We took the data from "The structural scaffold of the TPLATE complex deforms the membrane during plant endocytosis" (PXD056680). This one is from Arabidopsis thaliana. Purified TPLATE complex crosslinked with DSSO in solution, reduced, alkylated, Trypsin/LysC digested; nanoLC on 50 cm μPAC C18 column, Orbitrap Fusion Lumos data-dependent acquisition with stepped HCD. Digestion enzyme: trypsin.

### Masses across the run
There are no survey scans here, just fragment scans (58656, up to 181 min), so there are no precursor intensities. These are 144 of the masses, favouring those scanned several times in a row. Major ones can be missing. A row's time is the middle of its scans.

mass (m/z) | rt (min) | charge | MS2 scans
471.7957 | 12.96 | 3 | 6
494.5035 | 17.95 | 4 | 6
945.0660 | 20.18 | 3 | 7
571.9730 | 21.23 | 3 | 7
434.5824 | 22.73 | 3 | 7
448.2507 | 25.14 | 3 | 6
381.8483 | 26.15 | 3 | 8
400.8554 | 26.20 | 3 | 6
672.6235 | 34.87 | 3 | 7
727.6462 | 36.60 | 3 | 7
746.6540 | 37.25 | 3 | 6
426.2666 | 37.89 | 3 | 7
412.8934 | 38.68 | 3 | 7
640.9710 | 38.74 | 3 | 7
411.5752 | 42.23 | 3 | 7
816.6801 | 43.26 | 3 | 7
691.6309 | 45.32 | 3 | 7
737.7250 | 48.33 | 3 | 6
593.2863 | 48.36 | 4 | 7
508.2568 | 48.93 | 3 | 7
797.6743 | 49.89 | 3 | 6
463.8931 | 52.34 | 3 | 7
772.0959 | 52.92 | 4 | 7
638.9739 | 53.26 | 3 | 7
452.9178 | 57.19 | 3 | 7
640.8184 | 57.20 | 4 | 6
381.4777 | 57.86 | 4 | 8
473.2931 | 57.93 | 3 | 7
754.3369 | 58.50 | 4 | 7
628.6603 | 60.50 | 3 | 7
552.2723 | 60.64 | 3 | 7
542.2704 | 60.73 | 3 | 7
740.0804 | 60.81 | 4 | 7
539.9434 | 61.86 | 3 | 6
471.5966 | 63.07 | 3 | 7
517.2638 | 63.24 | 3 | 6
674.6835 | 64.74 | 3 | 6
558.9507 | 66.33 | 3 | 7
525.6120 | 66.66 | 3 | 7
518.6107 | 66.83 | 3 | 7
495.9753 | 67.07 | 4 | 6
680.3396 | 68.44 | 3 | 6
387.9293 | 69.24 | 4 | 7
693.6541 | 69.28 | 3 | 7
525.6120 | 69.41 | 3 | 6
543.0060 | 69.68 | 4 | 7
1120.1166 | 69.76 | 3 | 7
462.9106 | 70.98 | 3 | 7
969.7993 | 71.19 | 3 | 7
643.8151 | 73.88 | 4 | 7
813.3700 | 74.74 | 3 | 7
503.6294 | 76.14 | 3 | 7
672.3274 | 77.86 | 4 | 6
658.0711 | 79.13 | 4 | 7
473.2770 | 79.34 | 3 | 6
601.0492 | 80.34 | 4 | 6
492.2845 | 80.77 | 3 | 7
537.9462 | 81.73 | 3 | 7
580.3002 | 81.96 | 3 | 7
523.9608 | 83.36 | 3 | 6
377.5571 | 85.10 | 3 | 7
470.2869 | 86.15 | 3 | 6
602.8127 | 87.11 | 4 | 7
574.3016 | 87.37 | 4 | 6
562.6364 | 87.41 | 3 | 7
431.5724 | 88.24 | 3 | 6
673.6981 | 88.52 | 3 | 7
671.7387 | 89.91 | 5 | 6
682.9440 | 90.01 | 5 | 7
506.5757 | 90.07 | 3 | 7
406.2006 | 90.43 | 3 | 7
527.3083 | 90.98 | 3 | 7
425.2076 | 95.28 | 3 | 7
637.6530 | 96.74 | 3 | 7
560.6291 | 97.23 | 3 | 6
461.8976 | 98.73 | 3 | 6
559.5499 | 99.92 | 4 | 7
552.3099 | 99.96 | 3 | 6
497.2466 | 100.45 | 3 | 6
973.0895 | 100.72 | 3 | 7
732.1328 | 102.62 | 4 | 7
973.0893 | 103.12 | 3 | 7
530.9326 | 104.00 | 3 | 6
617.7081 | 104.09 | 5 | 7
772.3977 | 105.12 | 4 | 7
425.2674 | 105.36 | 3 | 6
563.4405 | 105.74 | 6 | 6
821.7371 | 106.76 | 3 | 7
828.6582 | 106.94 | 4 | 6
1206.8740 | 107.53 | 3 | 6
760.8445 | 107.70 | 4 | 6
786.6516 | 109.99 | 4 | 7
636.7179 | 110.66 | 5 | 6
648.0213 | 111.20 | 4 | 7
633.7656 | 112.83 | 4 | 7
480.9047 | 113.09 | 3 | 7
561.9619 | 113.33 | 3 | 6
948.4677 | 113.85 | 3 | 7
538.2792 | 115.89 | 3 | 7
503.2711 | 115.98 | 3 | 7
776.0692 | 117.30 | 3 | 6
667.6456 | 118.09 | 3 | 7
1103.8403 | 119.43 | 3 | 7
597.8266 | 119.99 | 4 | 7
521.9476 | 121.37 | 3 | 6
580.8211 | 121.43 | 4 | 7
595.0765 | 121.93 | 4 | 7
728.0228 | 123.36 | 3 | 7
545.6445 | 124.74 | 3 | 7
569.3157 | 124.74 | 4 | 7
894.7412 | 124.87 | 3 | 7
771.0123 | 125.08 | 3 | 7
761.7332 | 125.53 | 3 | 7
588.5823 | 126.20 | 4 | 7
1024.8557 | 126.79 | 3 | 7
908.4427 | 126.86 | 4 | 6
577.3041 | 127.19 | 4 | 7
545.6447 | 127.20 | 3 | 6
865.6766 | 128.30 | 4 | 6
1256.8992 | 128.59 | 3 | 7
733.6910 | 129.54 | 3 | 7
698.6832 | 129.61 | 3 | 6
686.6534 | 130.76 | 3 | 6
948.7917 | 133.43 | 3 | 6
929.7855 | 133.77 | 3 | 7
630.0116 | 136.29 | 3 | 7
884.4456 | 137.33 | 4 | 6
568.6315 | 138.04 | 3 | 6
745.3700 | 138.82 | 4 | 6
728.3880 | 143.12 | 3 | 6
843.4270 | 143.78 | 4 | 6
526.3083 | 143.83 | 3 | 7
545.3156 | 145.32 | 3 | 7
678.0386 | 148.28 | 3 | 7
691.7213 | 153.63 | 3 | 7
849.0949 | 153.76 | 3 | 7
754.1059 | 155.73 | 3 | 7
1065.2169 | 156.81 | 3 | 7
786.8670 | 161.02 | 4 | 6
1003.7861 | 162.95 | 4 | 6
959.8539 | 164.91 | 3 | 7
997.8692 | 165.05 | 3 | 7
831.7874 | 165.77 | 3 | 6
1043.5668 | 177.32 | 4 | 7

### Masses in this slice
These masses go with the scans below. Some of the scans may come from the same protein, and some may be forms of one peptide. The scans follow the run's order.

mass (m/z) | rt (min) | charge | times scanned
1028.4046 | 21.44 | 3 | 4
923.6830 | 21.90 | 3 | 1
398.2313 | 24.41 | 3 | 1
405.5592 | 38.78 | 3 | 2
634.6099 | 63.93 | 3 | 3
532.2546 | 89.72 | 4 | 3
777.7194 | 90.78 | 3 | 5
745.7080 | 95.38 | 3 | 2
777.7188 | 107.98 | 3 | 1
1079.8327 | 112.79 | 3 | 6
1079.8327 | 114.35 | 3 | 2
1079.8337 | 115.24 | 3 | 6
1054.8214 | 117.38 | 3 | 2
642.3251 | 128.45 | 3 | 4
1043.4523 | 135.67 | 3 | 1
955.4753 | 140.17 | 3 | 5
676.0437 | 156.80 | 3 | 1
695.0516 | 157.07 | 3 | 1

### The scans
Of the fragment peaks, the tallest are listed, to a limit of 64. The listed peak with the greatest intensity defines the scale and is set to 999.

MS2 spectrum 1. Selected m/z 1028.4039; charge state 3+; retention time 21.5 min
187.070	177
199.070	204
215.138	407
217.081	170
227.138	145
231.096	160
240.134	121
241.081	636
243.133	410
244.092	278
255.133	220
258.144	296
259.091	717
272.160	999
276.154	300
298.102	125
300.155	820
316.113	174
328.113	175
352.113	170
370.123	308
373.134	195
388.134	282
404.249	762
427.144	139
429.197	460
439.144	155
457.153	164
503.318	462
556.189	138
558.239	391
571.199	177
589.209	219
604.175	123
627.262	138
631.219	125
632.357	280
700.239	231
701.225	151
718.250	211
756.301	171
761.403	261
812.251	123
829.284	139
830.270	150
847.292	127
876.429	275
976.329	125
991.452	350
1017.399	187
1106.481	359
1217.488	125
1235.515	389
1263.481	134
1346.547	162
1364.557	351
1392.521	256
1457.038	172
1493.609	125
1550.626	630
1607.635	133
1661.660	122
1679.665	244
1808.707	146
ID: (cam)-IEEESENEEEEEGEEEDDDEEVKEK
Estimated probability: 85%
Runners-up: anything else [15%]
Source protein: Protein TPLATE (TPLATE, F4J8D3)
Peaks accounted for: EG internal 187.070; ES-H2O internal 199.070; ES internal 217.081; EE-CO internal 231.096; EE-H2O internal 241.081; EN internal 244.092; y2-H2O 258.144; EE internal 259.091; a2 272.160; y2 276.154; EEG-H2O internal 298.102; b2 300.155; EEG internal 316.113; EEE-H2O internal 370.123; ENE internal 373.134; EEE internal 388.134; y3 404.249; b3 429.197; y4 503.318; b4 558.239; b5-H2O 627.262; y5 632.357; b6-H2O 756.301; y6 761.403; y7 876.429; y8 991.452; b8 1017.399; y9 1106.481; y10 1235.515; y21²⁺ 1263.481; y11-H2O 1346.547; y11 1364.557; y23²⁺ 1392.521; y24²⁺ 1457.038; y12 1493.609; y13 1550.626; y14-H2O 1661.660; y14 1679.665; y15 1808.707

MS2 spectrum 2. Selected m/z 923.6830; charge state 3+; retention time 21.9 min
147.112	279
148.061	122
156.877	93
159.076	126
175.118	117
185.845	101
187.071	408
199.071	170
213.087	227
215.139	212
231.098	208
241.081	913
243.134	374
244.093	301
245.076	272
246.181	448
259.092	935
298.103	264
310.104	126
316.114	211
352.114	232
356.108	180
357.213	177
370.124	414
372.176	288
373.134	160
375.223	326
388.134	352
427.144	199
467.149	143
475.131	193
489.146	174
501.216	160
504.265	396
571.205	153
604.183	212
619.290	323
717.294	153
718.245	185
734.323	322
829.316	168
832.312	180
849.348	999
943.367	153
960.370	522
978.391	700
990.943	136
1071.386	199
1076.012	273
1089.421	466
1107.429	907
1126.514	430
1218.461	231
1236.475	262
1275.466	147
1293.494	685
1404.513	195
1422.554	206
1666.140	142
ID: IEEESENEEEEEGEEEDDDEEVK
Estimated probability: 99%
Source protein: Protein TPLATE (TPLATE, F4J8D3)
Peaks accounted for: y1 147.112; EG-CO internal 159.076; EG internal 187.071; a2 215.139; EE-CO internal 231.098; EE-H2O internal 241.081; b2 243.134; EN internal 244.093; ED internal 245.076; y2 246.181; EE internal 259.092; EEG-H2O internal 298.103; EEG internal 316.114; y3-H2O 357.213; EEE-H2O internal 370.124; b3 372.176; ENE internal 373.134; y3 375.223; EEE internal 388.134; EDDD internal 475.131; EEDD internal 489.146; b4 501.216; y4 504.265; y5 619.290; b6 717.294; y6 734.323; y7-NH3 832.312; y7 849.348; b8 960.370; y8 978.391; b9 1089.421; y9 1107.429; b10 1218.461; y10 1236.475; y11 1293.494; y12-H2O 1404.513

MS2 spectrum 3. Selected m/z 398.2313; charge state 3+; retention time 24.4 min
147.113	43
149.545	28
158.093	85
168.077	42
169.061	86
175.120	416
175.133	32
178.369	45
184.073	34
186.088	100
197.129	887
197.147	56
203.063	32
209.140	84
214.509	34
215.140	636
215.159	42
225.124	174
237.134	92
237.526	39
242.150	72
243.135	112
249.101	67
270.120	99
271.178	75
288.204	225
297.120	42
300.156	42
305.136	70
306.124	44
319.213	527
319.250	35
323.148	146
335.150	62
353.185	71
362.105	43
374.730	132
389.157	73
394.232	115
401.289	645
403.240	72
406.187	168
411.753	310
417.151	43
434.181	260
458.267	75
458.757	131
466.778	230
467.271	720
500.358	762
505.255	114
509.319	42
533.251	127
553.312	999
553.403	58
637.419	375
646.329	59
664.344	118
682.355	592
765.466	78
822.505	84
ID: ELQGQHVILR
Estimated probability: 99%
Source protein: At3g26990 (At3g26990, Q66GK1)
Peaks accounted for: y1-NH3 158.093; y1 175.120; QG internal 186.088; HV-CO internal 209.140; a2 215.140; b2-H2O 225.124; HV internal 237.134; LQ internal 242.150; b2 243.135; y2-NH3 271.178; y2 288.204; y5²⁺ 319.213; GQH internal 323.148; b3-H2O 353.185; y6-NH3²⁺ 374.730; y3 401.289; y7-NH3²⁺ 403.240; y7²⁺ 411.753; y8-NH3²⁺ 467.271; y4 500.358; y5 637.419; y7 822.505

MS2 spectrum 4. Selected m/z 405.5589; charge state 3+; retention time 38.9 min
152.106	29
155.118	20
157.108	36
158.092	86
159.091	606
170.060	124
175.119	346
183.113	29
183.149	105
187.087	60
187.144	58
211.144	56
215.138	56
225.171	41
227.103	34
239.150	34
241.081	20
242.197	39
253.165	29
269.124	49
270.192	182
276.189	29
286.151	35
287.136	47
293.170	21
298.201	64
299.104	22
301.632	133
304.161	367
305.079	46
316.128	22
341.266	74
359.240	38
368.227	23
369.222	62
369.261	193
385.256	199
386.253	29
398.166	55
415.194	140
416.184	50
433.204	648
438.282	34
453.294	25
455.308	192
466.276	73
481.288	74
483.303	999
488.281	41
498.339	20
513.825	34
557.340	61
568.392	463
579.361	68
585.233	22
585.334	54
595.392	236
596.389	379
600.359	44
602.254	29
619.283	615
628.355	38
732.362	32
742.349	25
ID: RLVNIWEER
Estimated probability: 99%
Source protein: At3g26990 (At3g26990, Q66GK1)
Peaks accounted for: y1-H2O 157.108; y1-NH3 158.092; imm(W) 159.091; y1 175.119; a2 242.197; b2-NH3 253.165; b2 270.192; y2-H2O 286.151; y2-NH3 287.136; y4-NH3²⁺ 301.632; y2 304.161; WE internal 316.128; a3 341.266; b3 369.261; y3-H2O 415.194; y3 433.204; a4 455.308; b4-NH3 466.276; b4 483.303; a5 568.392; b5-NH3 579.361; b5 596.389; y4-NH3 602.254; y4 619.283; y5 732.362

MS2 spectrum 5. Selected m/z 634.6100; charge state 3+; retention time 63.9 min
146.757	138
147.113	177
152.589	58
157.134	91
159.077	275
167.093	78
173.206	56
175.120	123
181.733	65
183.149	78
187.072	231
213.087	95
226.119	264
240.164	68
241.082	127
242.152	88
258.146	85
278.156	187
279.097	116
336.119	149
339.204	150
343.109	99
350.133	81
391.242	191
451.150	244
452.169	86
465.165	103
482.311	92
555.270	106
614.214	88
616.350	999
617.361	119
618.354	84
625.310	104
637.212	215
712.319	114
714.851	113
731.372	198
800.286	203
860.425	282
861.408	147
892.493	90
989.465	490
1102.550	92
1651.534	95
ID: GEYDGDYIEEDPQIMK
Estimated probability: 99%
Source protein: Protein TPLATE (TPLATE, F4J8D3)
Peaks accounted for: y1 147.113; a2 159.077; b2 187.072; DP internal 213.087; PQ internal 226.119; QI internal 242.152; y2 278.156; YD internal 279.097; YDG internal 336.119; PQI internal 339.204; b3 350.133; y3 391.242; YDGD internal 451.150; b4 465.165; y5 616.350; b6 637.212; y6 731.372; b7 800.286; y7 860.425; y8 989.465; y9 1102.550

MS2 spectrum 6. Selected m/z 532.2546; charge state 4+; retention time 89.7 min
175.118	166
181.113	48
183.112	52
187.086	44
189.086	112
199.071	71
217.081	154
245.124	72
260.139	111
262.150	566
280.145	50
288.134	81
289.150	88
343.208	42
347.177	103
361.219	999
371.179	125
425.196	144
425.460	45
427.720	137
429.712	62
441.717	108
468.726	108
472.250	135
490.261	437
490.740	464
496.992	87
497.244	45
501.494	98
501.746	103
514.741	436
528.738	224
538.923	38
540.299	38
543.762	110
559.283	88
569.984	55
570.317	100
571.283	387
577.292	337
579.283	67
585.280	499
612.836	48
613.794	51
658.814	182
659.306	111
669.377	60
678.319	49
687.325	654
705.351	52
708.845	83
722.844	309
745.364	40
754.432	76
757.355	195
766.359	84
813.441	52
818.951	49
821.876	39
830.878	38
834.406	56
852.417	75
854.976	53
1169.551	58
ID: unassigned

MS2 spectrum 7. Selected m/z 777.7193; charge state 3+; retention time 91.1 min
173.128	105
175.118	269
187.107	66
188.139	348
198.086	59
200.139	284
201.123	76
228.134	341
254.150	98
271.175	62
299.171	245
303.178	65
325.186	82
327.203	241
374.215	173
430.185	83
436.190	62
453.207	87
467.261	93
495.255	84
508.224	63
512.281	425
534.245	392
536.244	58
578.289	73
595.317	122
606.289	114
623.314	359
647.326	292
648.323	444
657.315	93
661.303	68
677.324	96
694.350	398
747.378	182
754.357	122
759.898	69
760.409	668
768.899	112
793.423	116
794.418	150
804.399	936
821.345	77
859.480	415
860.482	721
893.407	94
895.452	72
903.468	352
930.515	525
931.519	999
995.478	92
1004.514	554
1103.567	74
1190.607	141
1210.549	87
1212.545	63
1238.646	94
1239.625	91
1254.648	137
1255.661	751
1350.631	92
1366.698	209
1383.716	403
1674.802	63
ID: NLVSQDPVQC(cam)SVTVGVSQFE(-h2o)R
Estimated probability: 50%
Runners-up: NLVSQDPVQC(cam)SVTVGVS(-h2o)QFER [35%]; anything else [15%]
Same sequence; the site is what is uncertain.
Source protein: Protein TPLATE (TPLATE, F4J8D3)
Peaks accounted for (first sequence): y1 175.118; a2 200.139; b2 228.134; PVQ internal 325.186; b3 327.203; b6 657.315; y6 747.378; y7 804.399; y8 903.468; y9 1004.514; y11 1190.607; b11-H2O 1210.549; y12 1350.631; y15 1674.802

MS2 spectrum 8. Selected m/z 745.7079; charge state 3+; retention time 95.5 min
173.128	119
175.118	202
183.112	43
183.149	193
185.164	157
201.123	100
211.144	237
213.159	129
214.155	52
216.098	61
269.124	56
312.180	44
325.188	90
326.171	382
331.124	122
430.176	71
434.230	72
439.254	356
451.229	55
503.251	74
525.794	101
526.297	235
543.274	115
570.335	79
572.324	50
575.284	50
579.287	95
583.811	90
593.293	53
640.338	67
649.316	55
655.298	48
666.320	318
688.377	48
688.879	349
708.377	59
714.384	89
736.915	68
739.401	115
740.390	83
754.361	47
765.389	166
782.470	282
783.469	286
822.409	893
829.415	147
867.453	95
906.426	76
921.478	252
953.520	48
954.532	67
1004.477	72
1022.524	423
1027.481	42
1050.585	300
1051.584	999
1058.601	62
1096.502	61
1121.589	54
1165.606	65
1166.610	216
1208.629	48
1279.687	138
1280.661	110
ID: LVSQDPVQC(cam)SVTVGVSQFER
Estimated probability: 99%
Source protein: Protein TPLATE (TPLATE, F4J8D3)
Peaks accounted for: y1 175.118; a2 185.164; b2 213.159; PVQ internal 325.188; SQD internal 331.124; y3 451.229; y9-NH3²⁺ 503.251; b5 543.274; y4 579.287; y5 666.320; b7 739.401; y6 765.389; y7 822.409; b8 867.453; y8 921.478; y9 1022.524; b9 1027.481; b10-H2O 1096.502; y10 1121.589; y11 1208.629

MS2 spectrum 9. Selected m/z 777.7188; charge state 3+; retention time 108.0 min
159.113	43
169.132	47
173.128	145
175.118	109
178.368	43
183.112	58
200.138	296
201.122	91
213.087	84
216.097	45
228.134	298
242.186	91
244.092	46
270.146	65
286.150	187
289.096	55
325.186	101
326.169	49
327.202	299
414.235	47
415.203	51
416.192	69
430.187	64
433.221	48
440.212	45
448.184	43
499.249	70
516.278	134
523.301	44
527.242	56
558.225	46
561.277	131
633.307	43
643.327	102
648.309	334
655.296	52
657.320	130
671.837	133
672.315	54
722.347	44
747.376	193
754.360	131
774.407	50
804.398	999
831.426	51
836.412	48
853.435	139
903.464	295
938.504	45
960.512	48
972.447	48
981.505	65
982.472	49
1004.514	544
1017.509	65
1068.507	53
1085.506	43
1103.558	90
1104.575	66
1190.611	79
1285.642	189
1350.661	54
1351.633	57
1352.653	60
ID: NLVSQDPVQC(cam)SVTVGVSQFE(-h2o)R
Estimated probability: 90%
Source protein: Protein TPLATE (TPLATE, F4J8D3)
Peaks accounted for: VT-CO internal 173.128; y1 175.118; VT-H2O internal 183.112; a2 200.138; VT internal 201.122; DP internal 213.087; SQ internal 216.097; b2 228.134; QD internal 244.092; y2 286.150; QC(cam) internal 289.096; PVQ internal 325.186; b3 327.202; b4 414.235; y3-H2O 415.203; y3-NH3 416.192; y3 433.221; QDPV internal 440.212; C(cam)SVT internal 448.184; y4 561.277; y5 648.309; b6 657.320; y6 747.376; y7 804.398; b8-NH3 836.412; b8 853.435; y8 903.464; b9 981.505; y9 1004.514; y11 1190.611

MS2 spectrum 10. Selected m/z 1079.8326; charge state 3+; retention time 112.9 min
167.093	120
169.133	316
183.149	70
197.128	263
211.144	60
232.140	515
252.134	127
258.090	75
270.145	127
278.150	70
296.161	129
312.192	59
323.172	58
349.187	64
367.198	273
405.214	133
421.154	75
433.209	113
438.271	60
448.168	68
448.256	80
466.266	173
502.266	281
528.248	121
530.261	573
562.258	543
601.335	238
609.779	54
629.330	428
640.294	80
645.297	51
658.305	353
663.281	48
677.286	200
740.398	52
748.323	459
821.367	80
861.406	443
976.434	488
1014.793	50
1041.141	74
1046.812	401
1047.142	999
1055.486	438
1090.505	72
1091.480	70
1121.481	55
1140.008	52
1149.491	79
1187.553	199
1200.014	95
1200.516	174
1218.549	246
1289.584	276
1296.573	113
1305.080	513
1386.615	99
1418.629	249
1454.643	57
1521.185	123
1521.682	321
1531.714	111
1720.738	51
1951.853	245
ID: VPPTAYPLTGSSDPC(cam)YIEAYH(cam)LADTNDGR
Estimated probability: 90%
Source protein: Protein TPLATE (TPLATE, F4J8D3)
Peaks accounted for: a2 169.133; PL-CO internal 183.149; b2 197.128; PL internal 211.144; y2 232.140; PTA-H2O internal 252.134; PC(cam) internal 258.090; PTA internal 270.145; PPT-H2O internal 278.150; PPT internal 296.161; PLT internal 312.192; PPTA internal 367.198; PC(cam)Y internal 421.154; PTAY internal 433.209; a5 438.271; b5-H2O 448.256; b5 466.266; y9²⁺ 528.248; PPTAY internal 530.261; y5 562.258; a6 601.335; y10²⁺ 609.779; b6 629.330; y11²⁺ 645.297; PC(cam)YIE internal 663.281; y6 677.286; y7 748.323; y8 861.406; y16²⁺ 976.434; y28³⁺ 1046.812; y28³⁺ iso1 1047.142; y9 1055.486; y20²⁺ 1149.491; y21²⁺ 1200.014; y21²⁺ iso1 1200.516; y10 1218.549; y11 1289.584; y23-NH3²⁺ 1296.573; y23²⁺ 1305.080; y24²⁺ 1386.615; y12 1418.629; y27²⁺ 1521.185; y27²⁺ iso1 1521.682; y13 1531.714; y16 1951.853

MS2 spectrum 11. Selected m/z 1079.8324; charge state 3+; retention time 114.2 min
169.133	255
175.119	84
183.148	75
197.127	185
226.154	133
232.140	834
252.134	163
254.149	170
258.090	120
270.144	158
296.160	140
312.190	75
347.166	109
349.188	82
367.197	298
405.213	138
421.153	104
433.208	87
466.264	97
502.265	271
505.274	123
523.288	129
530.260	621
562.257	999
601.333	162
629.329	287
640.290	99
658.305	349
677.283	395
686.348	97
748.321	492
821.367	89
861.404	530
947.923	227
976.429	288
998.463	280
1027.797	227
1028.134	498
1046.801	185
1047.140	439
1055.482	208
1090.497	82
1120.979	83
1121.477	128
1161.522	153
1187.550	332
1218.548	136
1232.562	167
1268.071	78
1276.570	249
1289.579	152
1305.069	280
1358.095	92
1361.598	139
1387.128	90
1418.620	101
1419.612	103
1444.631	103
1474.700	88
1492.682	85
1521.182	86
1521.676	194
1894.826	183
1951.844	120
The same precursor as scan 10. A modification may sit on another residue here, which would move the fragments between the two sites. Recurring here: scan 10's y2, y5, y6, y7 and y8.
ID: (cam)-VPPTAYPLTGSSDPC(cam)YIEAYHLADTNDGR
Estimated probability: 70%
Runners-up: anything else [30%]
Source protein: Protein TPLATE (TPLATE, F4J8D3), if the peptide is right
Peaks accounted for: y1 175.119; a2 226.154; y2 232.140; PTA-H2O internal 252.134; b2 254.149; PC(cam) internal 258.090; PTA internal 270.144; PPT internal 296.160; PLT internal 312.190; y3 347.166; PPTA internal 367.197; PC(cam)Y internal 421.153; PTAY internal 433.208; b5-H2O 505.274; b5 523.288; PPTAY internal 530.260; y5 562.257; y6 677.283; b6 686.348; y7 748.321; y8 861.404; y16²⁺ 947.923; y9 998.463; y28³⁺ 1027.797; y28³⁺ iso1 1028.134; y20²⁺ 1120.979; y20²⁺ iso1 1121.477; y10 1161.522; y11 1232.562; y23²⁺ 1276.570; y24²⁺ 1358.095; y12 1361.598; y13 1474.700; y27²⁺ 1492.682; y16 1894.826

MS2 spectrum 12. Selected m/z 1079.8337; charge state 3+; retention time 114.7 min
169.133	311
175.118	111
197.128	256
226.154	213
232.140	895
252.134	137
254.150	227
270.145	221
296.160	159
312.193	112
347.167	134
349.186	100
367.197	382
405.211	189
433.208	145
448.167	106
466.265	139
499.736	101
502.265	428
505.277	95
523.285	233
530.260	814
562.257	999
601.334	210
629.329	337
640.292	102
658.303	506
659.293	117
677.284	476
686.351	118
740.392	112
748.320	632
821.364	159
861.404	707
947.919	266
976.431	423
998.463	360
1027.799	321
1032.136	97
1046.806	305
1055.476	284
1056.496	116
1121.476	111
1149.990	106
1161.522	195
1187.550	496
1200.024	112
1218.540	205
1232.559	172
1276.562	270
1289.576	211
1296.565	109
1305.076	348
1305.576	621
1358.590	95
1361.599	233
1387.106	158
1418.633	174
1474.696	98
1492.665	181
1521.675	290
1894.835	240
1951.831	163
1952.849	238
The same precursor as scan 10, but 2 min later. A modification may sit on another residue here, which would move the fragments between the two sites. Recurring here: scan 10's y2, y5, y6, y7 and y8.
ID: (cam)-VPPTAYPLTGSSDPC(cam)YIEAYHLADTNDGR
Estimated probability: 65%
Runners-up: anything else [35%]
Source protein: Protein TPLATE (TPLATE, F4J8D3), if the peptide is right
Peaks accounted for: y1 175.118; a2 226.154; y2 232.140; PTA-H2O internal 252.134; b2 254.150; PTA internal 270.145; PPT internal 296.160; PLT internal 312.193; y3 347.167; PPTA internal 367.197; PTAY internal 433.208; y9²⁺ 499.736; b5-H2O 505.277; b5 523.285; PPTAY internal 530.260; y5 562.257; y6 677.284; b6 686.351; y7 748.320; y8 861.404; y16²⁺ 947.919; y9 998.463; y28³⁺ 1027.799; y10 1161.522; y11 1232.559; y23²⁺ 1276.562; y12 1361.599; y13 1474.696; y27²⁺ 1492.665; y16 1894.835

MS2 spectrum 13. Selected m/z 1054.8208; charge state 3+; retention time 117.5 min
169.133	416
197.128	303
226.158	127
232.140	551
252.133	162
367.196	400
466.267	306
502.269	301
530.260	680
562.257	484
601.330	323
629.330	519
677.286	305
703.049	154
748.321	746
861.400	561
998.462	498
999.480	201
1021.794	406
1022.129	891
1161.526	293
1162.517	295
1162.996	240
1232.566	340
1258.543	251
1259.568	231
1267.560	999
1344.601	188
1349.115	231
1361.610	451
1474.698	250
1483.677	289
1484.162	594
ID: VPPTAYPLTGSSD(-h2o)PC(cam)YIEAYHLADTNDGR
Estimated probability: 40%
Runners-up: VPPTAYPLT(-h2o)GSSDPC(cam)YIEAYHLADTNDGR [15%]; VPPTAYPLTGS(-h2o)SDPC(cam)YIEAYHLADTNDGR [15%]; VPPTAYPLTGSS(-h2o)DPC(cam)YIEAYHLADTNDGR [15%]
Same sequence; the site is what is uncertain.
Source protein: Protein TPLATE (TPLATE, F4J8D3)
Peaks accounted for (first sequence): a2 169.133; b2 197.128; y2 232.140; PPTA internal 367.196; b5 466.267; PPTAY internal 530.260; y5 562.257; b6 629.330; y6 677.286; y7 748.321; y8 861.400; y9 998.462; y28³⁺ 1021.794; y28³⁺ iso1 1022.129; y10 1161.526; y21²⁺ 1162.517; y11 1232.566; y23-H2O²⁺ 1258.543; y23²⁺ 1267.560; y12-NH3 1344.601; y24²⁺ 1349.115; y12 1361.610; y13 1474.698; y27²⁺ 1483.677

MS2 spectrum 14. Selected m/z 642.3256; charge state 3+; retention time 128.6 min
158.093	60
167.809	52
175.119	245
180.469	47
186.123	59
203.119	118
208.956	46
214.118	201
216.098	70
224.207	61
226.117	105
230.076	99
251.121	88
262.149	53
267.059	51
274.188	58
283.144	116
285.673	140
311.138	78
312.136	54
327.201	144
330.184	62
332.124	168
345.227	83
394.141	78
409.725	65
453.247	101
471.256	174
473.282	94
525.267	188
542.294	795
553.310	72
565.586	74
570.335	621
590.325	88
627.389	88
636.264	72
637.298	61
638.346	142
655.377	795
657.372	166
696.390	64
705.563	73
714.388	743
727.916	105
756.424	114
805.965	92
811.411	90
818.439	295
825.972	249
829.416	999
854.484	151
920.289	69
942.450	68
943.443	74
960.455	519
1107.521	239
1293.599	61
ID: (cam)-VGLSGALYFMDGSPQAVR
Estimated probability: 75%
Runners-up: anything else [25%]
Source protein: Protein TPLATE (TPLATE, F4J8D3), if the peptide is right
Peaks accounted for: y1-NH3 158.093; y1 175.119; a2 186.123; b2 214.118; SGA internal 216.098; PQ internal 226.117; y2 274.188; YF-CO internal 283.144; y5²⁺ 285.673; YF internal 311.138; b3 327.201; y3 345.227; FMD internal 394.141; b5-H2O 453.247; b5 471.256; y4 473.282; b6 542.294; y5-NH3 553.310; y5 570.335; b7 655.377; y6 657.372; y7 714.388; y8-H2O 811.411; b8 818.439; y8 829.416; y9-H2O 942.450; y9 960.455; y10 1107.521

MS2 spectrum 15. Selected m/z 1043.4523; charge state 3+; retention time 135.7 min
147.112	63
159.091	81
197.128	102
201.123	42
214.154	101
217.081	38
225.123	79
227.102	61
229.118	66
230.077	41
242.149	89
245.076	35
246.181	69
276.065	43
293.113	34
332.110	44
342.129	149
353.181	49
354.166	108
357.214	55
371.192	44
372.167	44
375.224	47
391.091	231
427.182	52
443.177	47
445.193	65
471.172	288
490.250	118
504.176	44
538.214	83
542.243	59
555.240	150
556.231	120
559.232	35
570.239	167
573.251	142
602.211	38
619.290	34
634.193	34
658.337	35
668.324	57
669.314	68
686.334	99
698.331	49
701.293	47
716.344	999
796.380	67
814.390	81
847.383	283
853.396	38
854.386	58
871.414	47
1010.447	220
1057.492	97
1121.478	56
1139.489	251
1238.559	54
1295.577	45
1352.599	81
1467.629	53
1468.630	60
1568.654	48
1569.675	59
ID: QIESDIQGWC(cam)DDLTDGGVEYMPEDEVK
Estimated probability: 99%
Source protein: Protein TPLATE (TPLATE, F4J8D3)
Peaks accounted for: y1 147.112; imm(W) 159.091; DI-CO internal 201.123; a2 214.154; ES internal 217.081; b2-NH3 225.123; PE internal 227.102; DI internal 229.118; DGG internal 230.077; b2 242.149; ED internal 245.076; y2 246.181; C(cam)D internal 276.065; EY internal 293.113; ESD internal 332.110; PED internal 342.129; b3-H2O 353.181; b3-NH3 354.166; y3-H2O 357.214; b3 371.192; QGW internal 372.167; y3 375.224; C(cam)DD internal 391.091; IESD internal 445.193; PEDE internal 471.172; y4 490.250; C(cam)DDL internal 504.176; b5-H2O 555.240; PEDEV internal 570.239; b5 573.251; y5 619.290; a6 658.337; b6-H2O 668.324; b6 686.334; y6-H2O 698.331; y6 716.344; b7-H2O 796.380; b7 814.390; y7 847.383; b8-H2O 853.396; b8-NH3 854.386; b8 871.414; y8 1010.447; b9 1057.492; y9-H2O 1121.478; y9 1139.489; y10 1238.559; y11 1295.577; y12 1352.599; y13 1467.629; y13 iso1 1468.630

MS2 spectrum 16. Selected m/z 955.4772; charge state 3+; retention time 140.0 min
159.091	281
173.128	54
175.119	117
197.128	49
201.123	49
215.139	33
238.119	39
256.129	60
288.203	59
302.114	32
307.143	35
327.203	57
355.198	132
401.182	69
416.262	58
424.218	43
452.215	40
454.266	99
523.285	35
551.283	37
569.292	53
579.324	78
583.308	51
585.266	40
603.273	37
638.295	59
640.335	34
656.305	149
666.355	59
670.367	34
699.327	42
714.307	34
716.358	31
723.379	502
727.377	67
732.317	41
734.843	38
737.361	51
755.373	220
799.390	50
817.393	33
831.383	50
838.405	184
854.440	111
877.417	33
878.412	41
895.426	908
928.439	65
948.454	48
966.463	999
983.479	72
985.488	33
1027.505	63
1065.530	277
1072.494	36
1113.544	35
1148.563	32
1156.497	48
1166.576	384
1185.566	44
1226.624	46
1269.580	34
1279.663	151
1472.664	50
ID: no confident match

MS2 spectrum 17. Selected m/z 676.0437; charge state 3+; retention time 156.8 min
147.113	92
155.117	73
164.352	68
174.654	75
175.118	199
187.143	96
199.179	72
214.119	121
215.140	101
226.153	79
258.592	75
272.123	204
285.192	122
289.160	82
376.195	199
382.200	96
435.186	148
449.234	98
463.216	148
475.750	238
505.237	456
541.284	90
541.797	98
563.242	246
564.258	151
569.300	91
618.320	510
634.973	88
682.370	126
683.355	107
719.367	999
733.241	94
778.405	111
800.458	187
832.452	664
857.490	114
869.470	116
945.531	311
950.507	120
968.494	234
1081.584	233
ID: VGGVSPADITALLITLESNR
Estimated probability: 99%
Source protein: tRNA uridine 5-carboxymethylaminomethyl modification enzyme C-terminal subdomain domain-containing protein (AXX17_At2g08580, A0A178VS88)
Peaks accounted for: y1 175.118; IT-CO internal 187.143; b3 214.119; IT internal 215.140; y2 289.160; y3 376.195; y4 505.237; y5 618.320; y6 719.367; b9-H2O 778.405; y7 832.452; y8 945.531; b11-H2O 950.507; b11 968.494; b12 1081.584

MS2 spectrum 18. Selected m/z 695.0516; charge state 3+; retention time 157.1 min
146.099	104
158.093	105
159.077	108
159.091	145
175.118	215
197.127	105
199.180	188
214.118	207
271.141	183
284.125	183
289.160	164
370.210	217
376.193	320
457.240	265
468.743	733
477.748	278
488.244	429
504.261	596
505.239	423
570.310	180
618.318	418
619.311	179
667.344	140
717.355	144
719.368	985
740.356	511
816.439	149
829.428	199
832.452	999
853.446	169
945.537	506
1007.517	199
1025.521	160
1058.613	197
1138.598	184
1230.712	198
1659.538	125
Relative to scan 17, the neutral mass is about 57.02 Da heavier. Recurring here: scan 17's y1, y2, y3, y4, y5, y6, y7 and y8. Moved by the same mass: that scan's b3 to 271.141, b11 to 1025.521, b12 to 1138.598.
ID: (cam)-VGGVSPADITALLITLESNR
Estimated probability: 60%
Runners-up: anything else [40%]
Source protein: tRNA uridine 5-carboxymethylaminomethyl modification enzyme C-terminal subdomain domain-containing protein (AXX17_At2g08580, A0A178VS88), if the peptide is right
Peaks accounted for: y1-NH3 158.093; y1 175.118; b2 214.118; b3 271.141; PAD internal 284.125; y2 289.160; b4 370.210; y3 376.193; b5 457.240; y4 505.239; y5 618.318; y6 719.368; b8 740.356; y7 832.452; b9 853.446; y8 945.537; b11-H2O 1007.517; b11 1025.521; y9 1058.613; b12 1138.598; y11 1230.712

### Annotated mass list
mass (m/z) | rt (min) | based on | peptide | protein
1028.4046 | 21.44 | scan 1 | (cam)-IEEESENEEEEEGEEEDDDEEVKEK | TPLATE
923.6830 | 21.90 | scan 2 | IEEESENEEEEEGEEEDDDEEVK | TPLATE
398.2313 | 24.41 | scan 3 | ELQGQHVILR | At3g26990 (Q66GK1)
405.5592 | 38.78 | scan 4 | RLVNIWEER | At3g26990 (Q66GK1)
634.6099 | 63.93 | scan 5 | GEYDGDYIEEDPQIMK | TPLATE
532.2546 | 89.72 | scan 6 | unassigned | -
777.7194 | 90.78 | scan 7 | NLVSQDPVQC(cam)SVTVGVSQFE(-h2o)R (site uncertain) | TPLATE
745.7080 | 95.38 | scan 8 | LVSQDPVQC(cam)SVTVGVSQFER | TPLATE
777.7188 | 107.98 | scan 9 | NLVSQDPVQC(cam)SVTVGVSQFE(-h2o)R | TPLATE
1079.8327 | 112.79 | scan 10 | VPPTAYPLTGSSDPC(cam)YIEAYH(cam)LADTNDGR | TPLATE
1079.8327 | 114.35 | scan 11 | (cam)-VPPTAYPLTGSSDPC(cam)YIEAYHLADTNDGR (uncertain) | TPLATE, if the peptide is right
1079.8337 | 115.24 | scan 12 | (cam)-VPPTAYPLTGSSDPC(cam)YIEAYHLADTNDGR (uncertain) | TPLATE, if the peptide is right
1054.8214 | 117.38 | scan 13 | VPPTAYPLTGSSD(-h2o)PC(cam)YIEAYHLADTNDGR (site uncertain) | TPLATE
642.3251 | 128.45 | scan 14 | (cam)-VGLSGALYFMDGSPQAVR (uncertain) | TPLATE, if the peptide is right
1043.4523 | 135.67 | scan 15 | QIESDIQGWC(cam)DDLTDGGVEYMPEDEVK | TPLATE
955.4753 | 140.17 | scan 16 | unassigned | -
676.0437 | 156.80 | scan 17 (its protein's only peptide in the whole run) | VGGVSPADITALLITLESNR | tRNA uridine 5-carboxymethylaminomethyl modification enzyme C-terminal subdomain domain-containing protein (A0A178VS88) (rests on one peptide)
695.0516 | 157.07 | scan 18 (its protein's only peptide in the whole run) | (cam)-VGGVSPADITALLITLESNR (uncertain) | tRNA uridine 5-carboxymethylaminomethyl modification enzyme C-terminal subdomain domain-containing protein (A0A178VS88), if the peptide is right (rests on one peptide)

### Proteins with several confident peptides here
- Scans 1, 2, 5, 7, 8, 9, 10, 13 and 15: 7 peptides of Protein TPLATE (TPLATE, F4J8D3). These scans cover residues 765-793, 836-856, 873-888, 1042-1068 and 1096-1120 of its 1176 residues. Scans 11, 12 and 14 may belong here too.
- Scans 3 and 4: 2 peptides of At3g26990 (At3g26990, Q66GK1). These scans cover residues 107-115 and 215-224 of its 513 residues.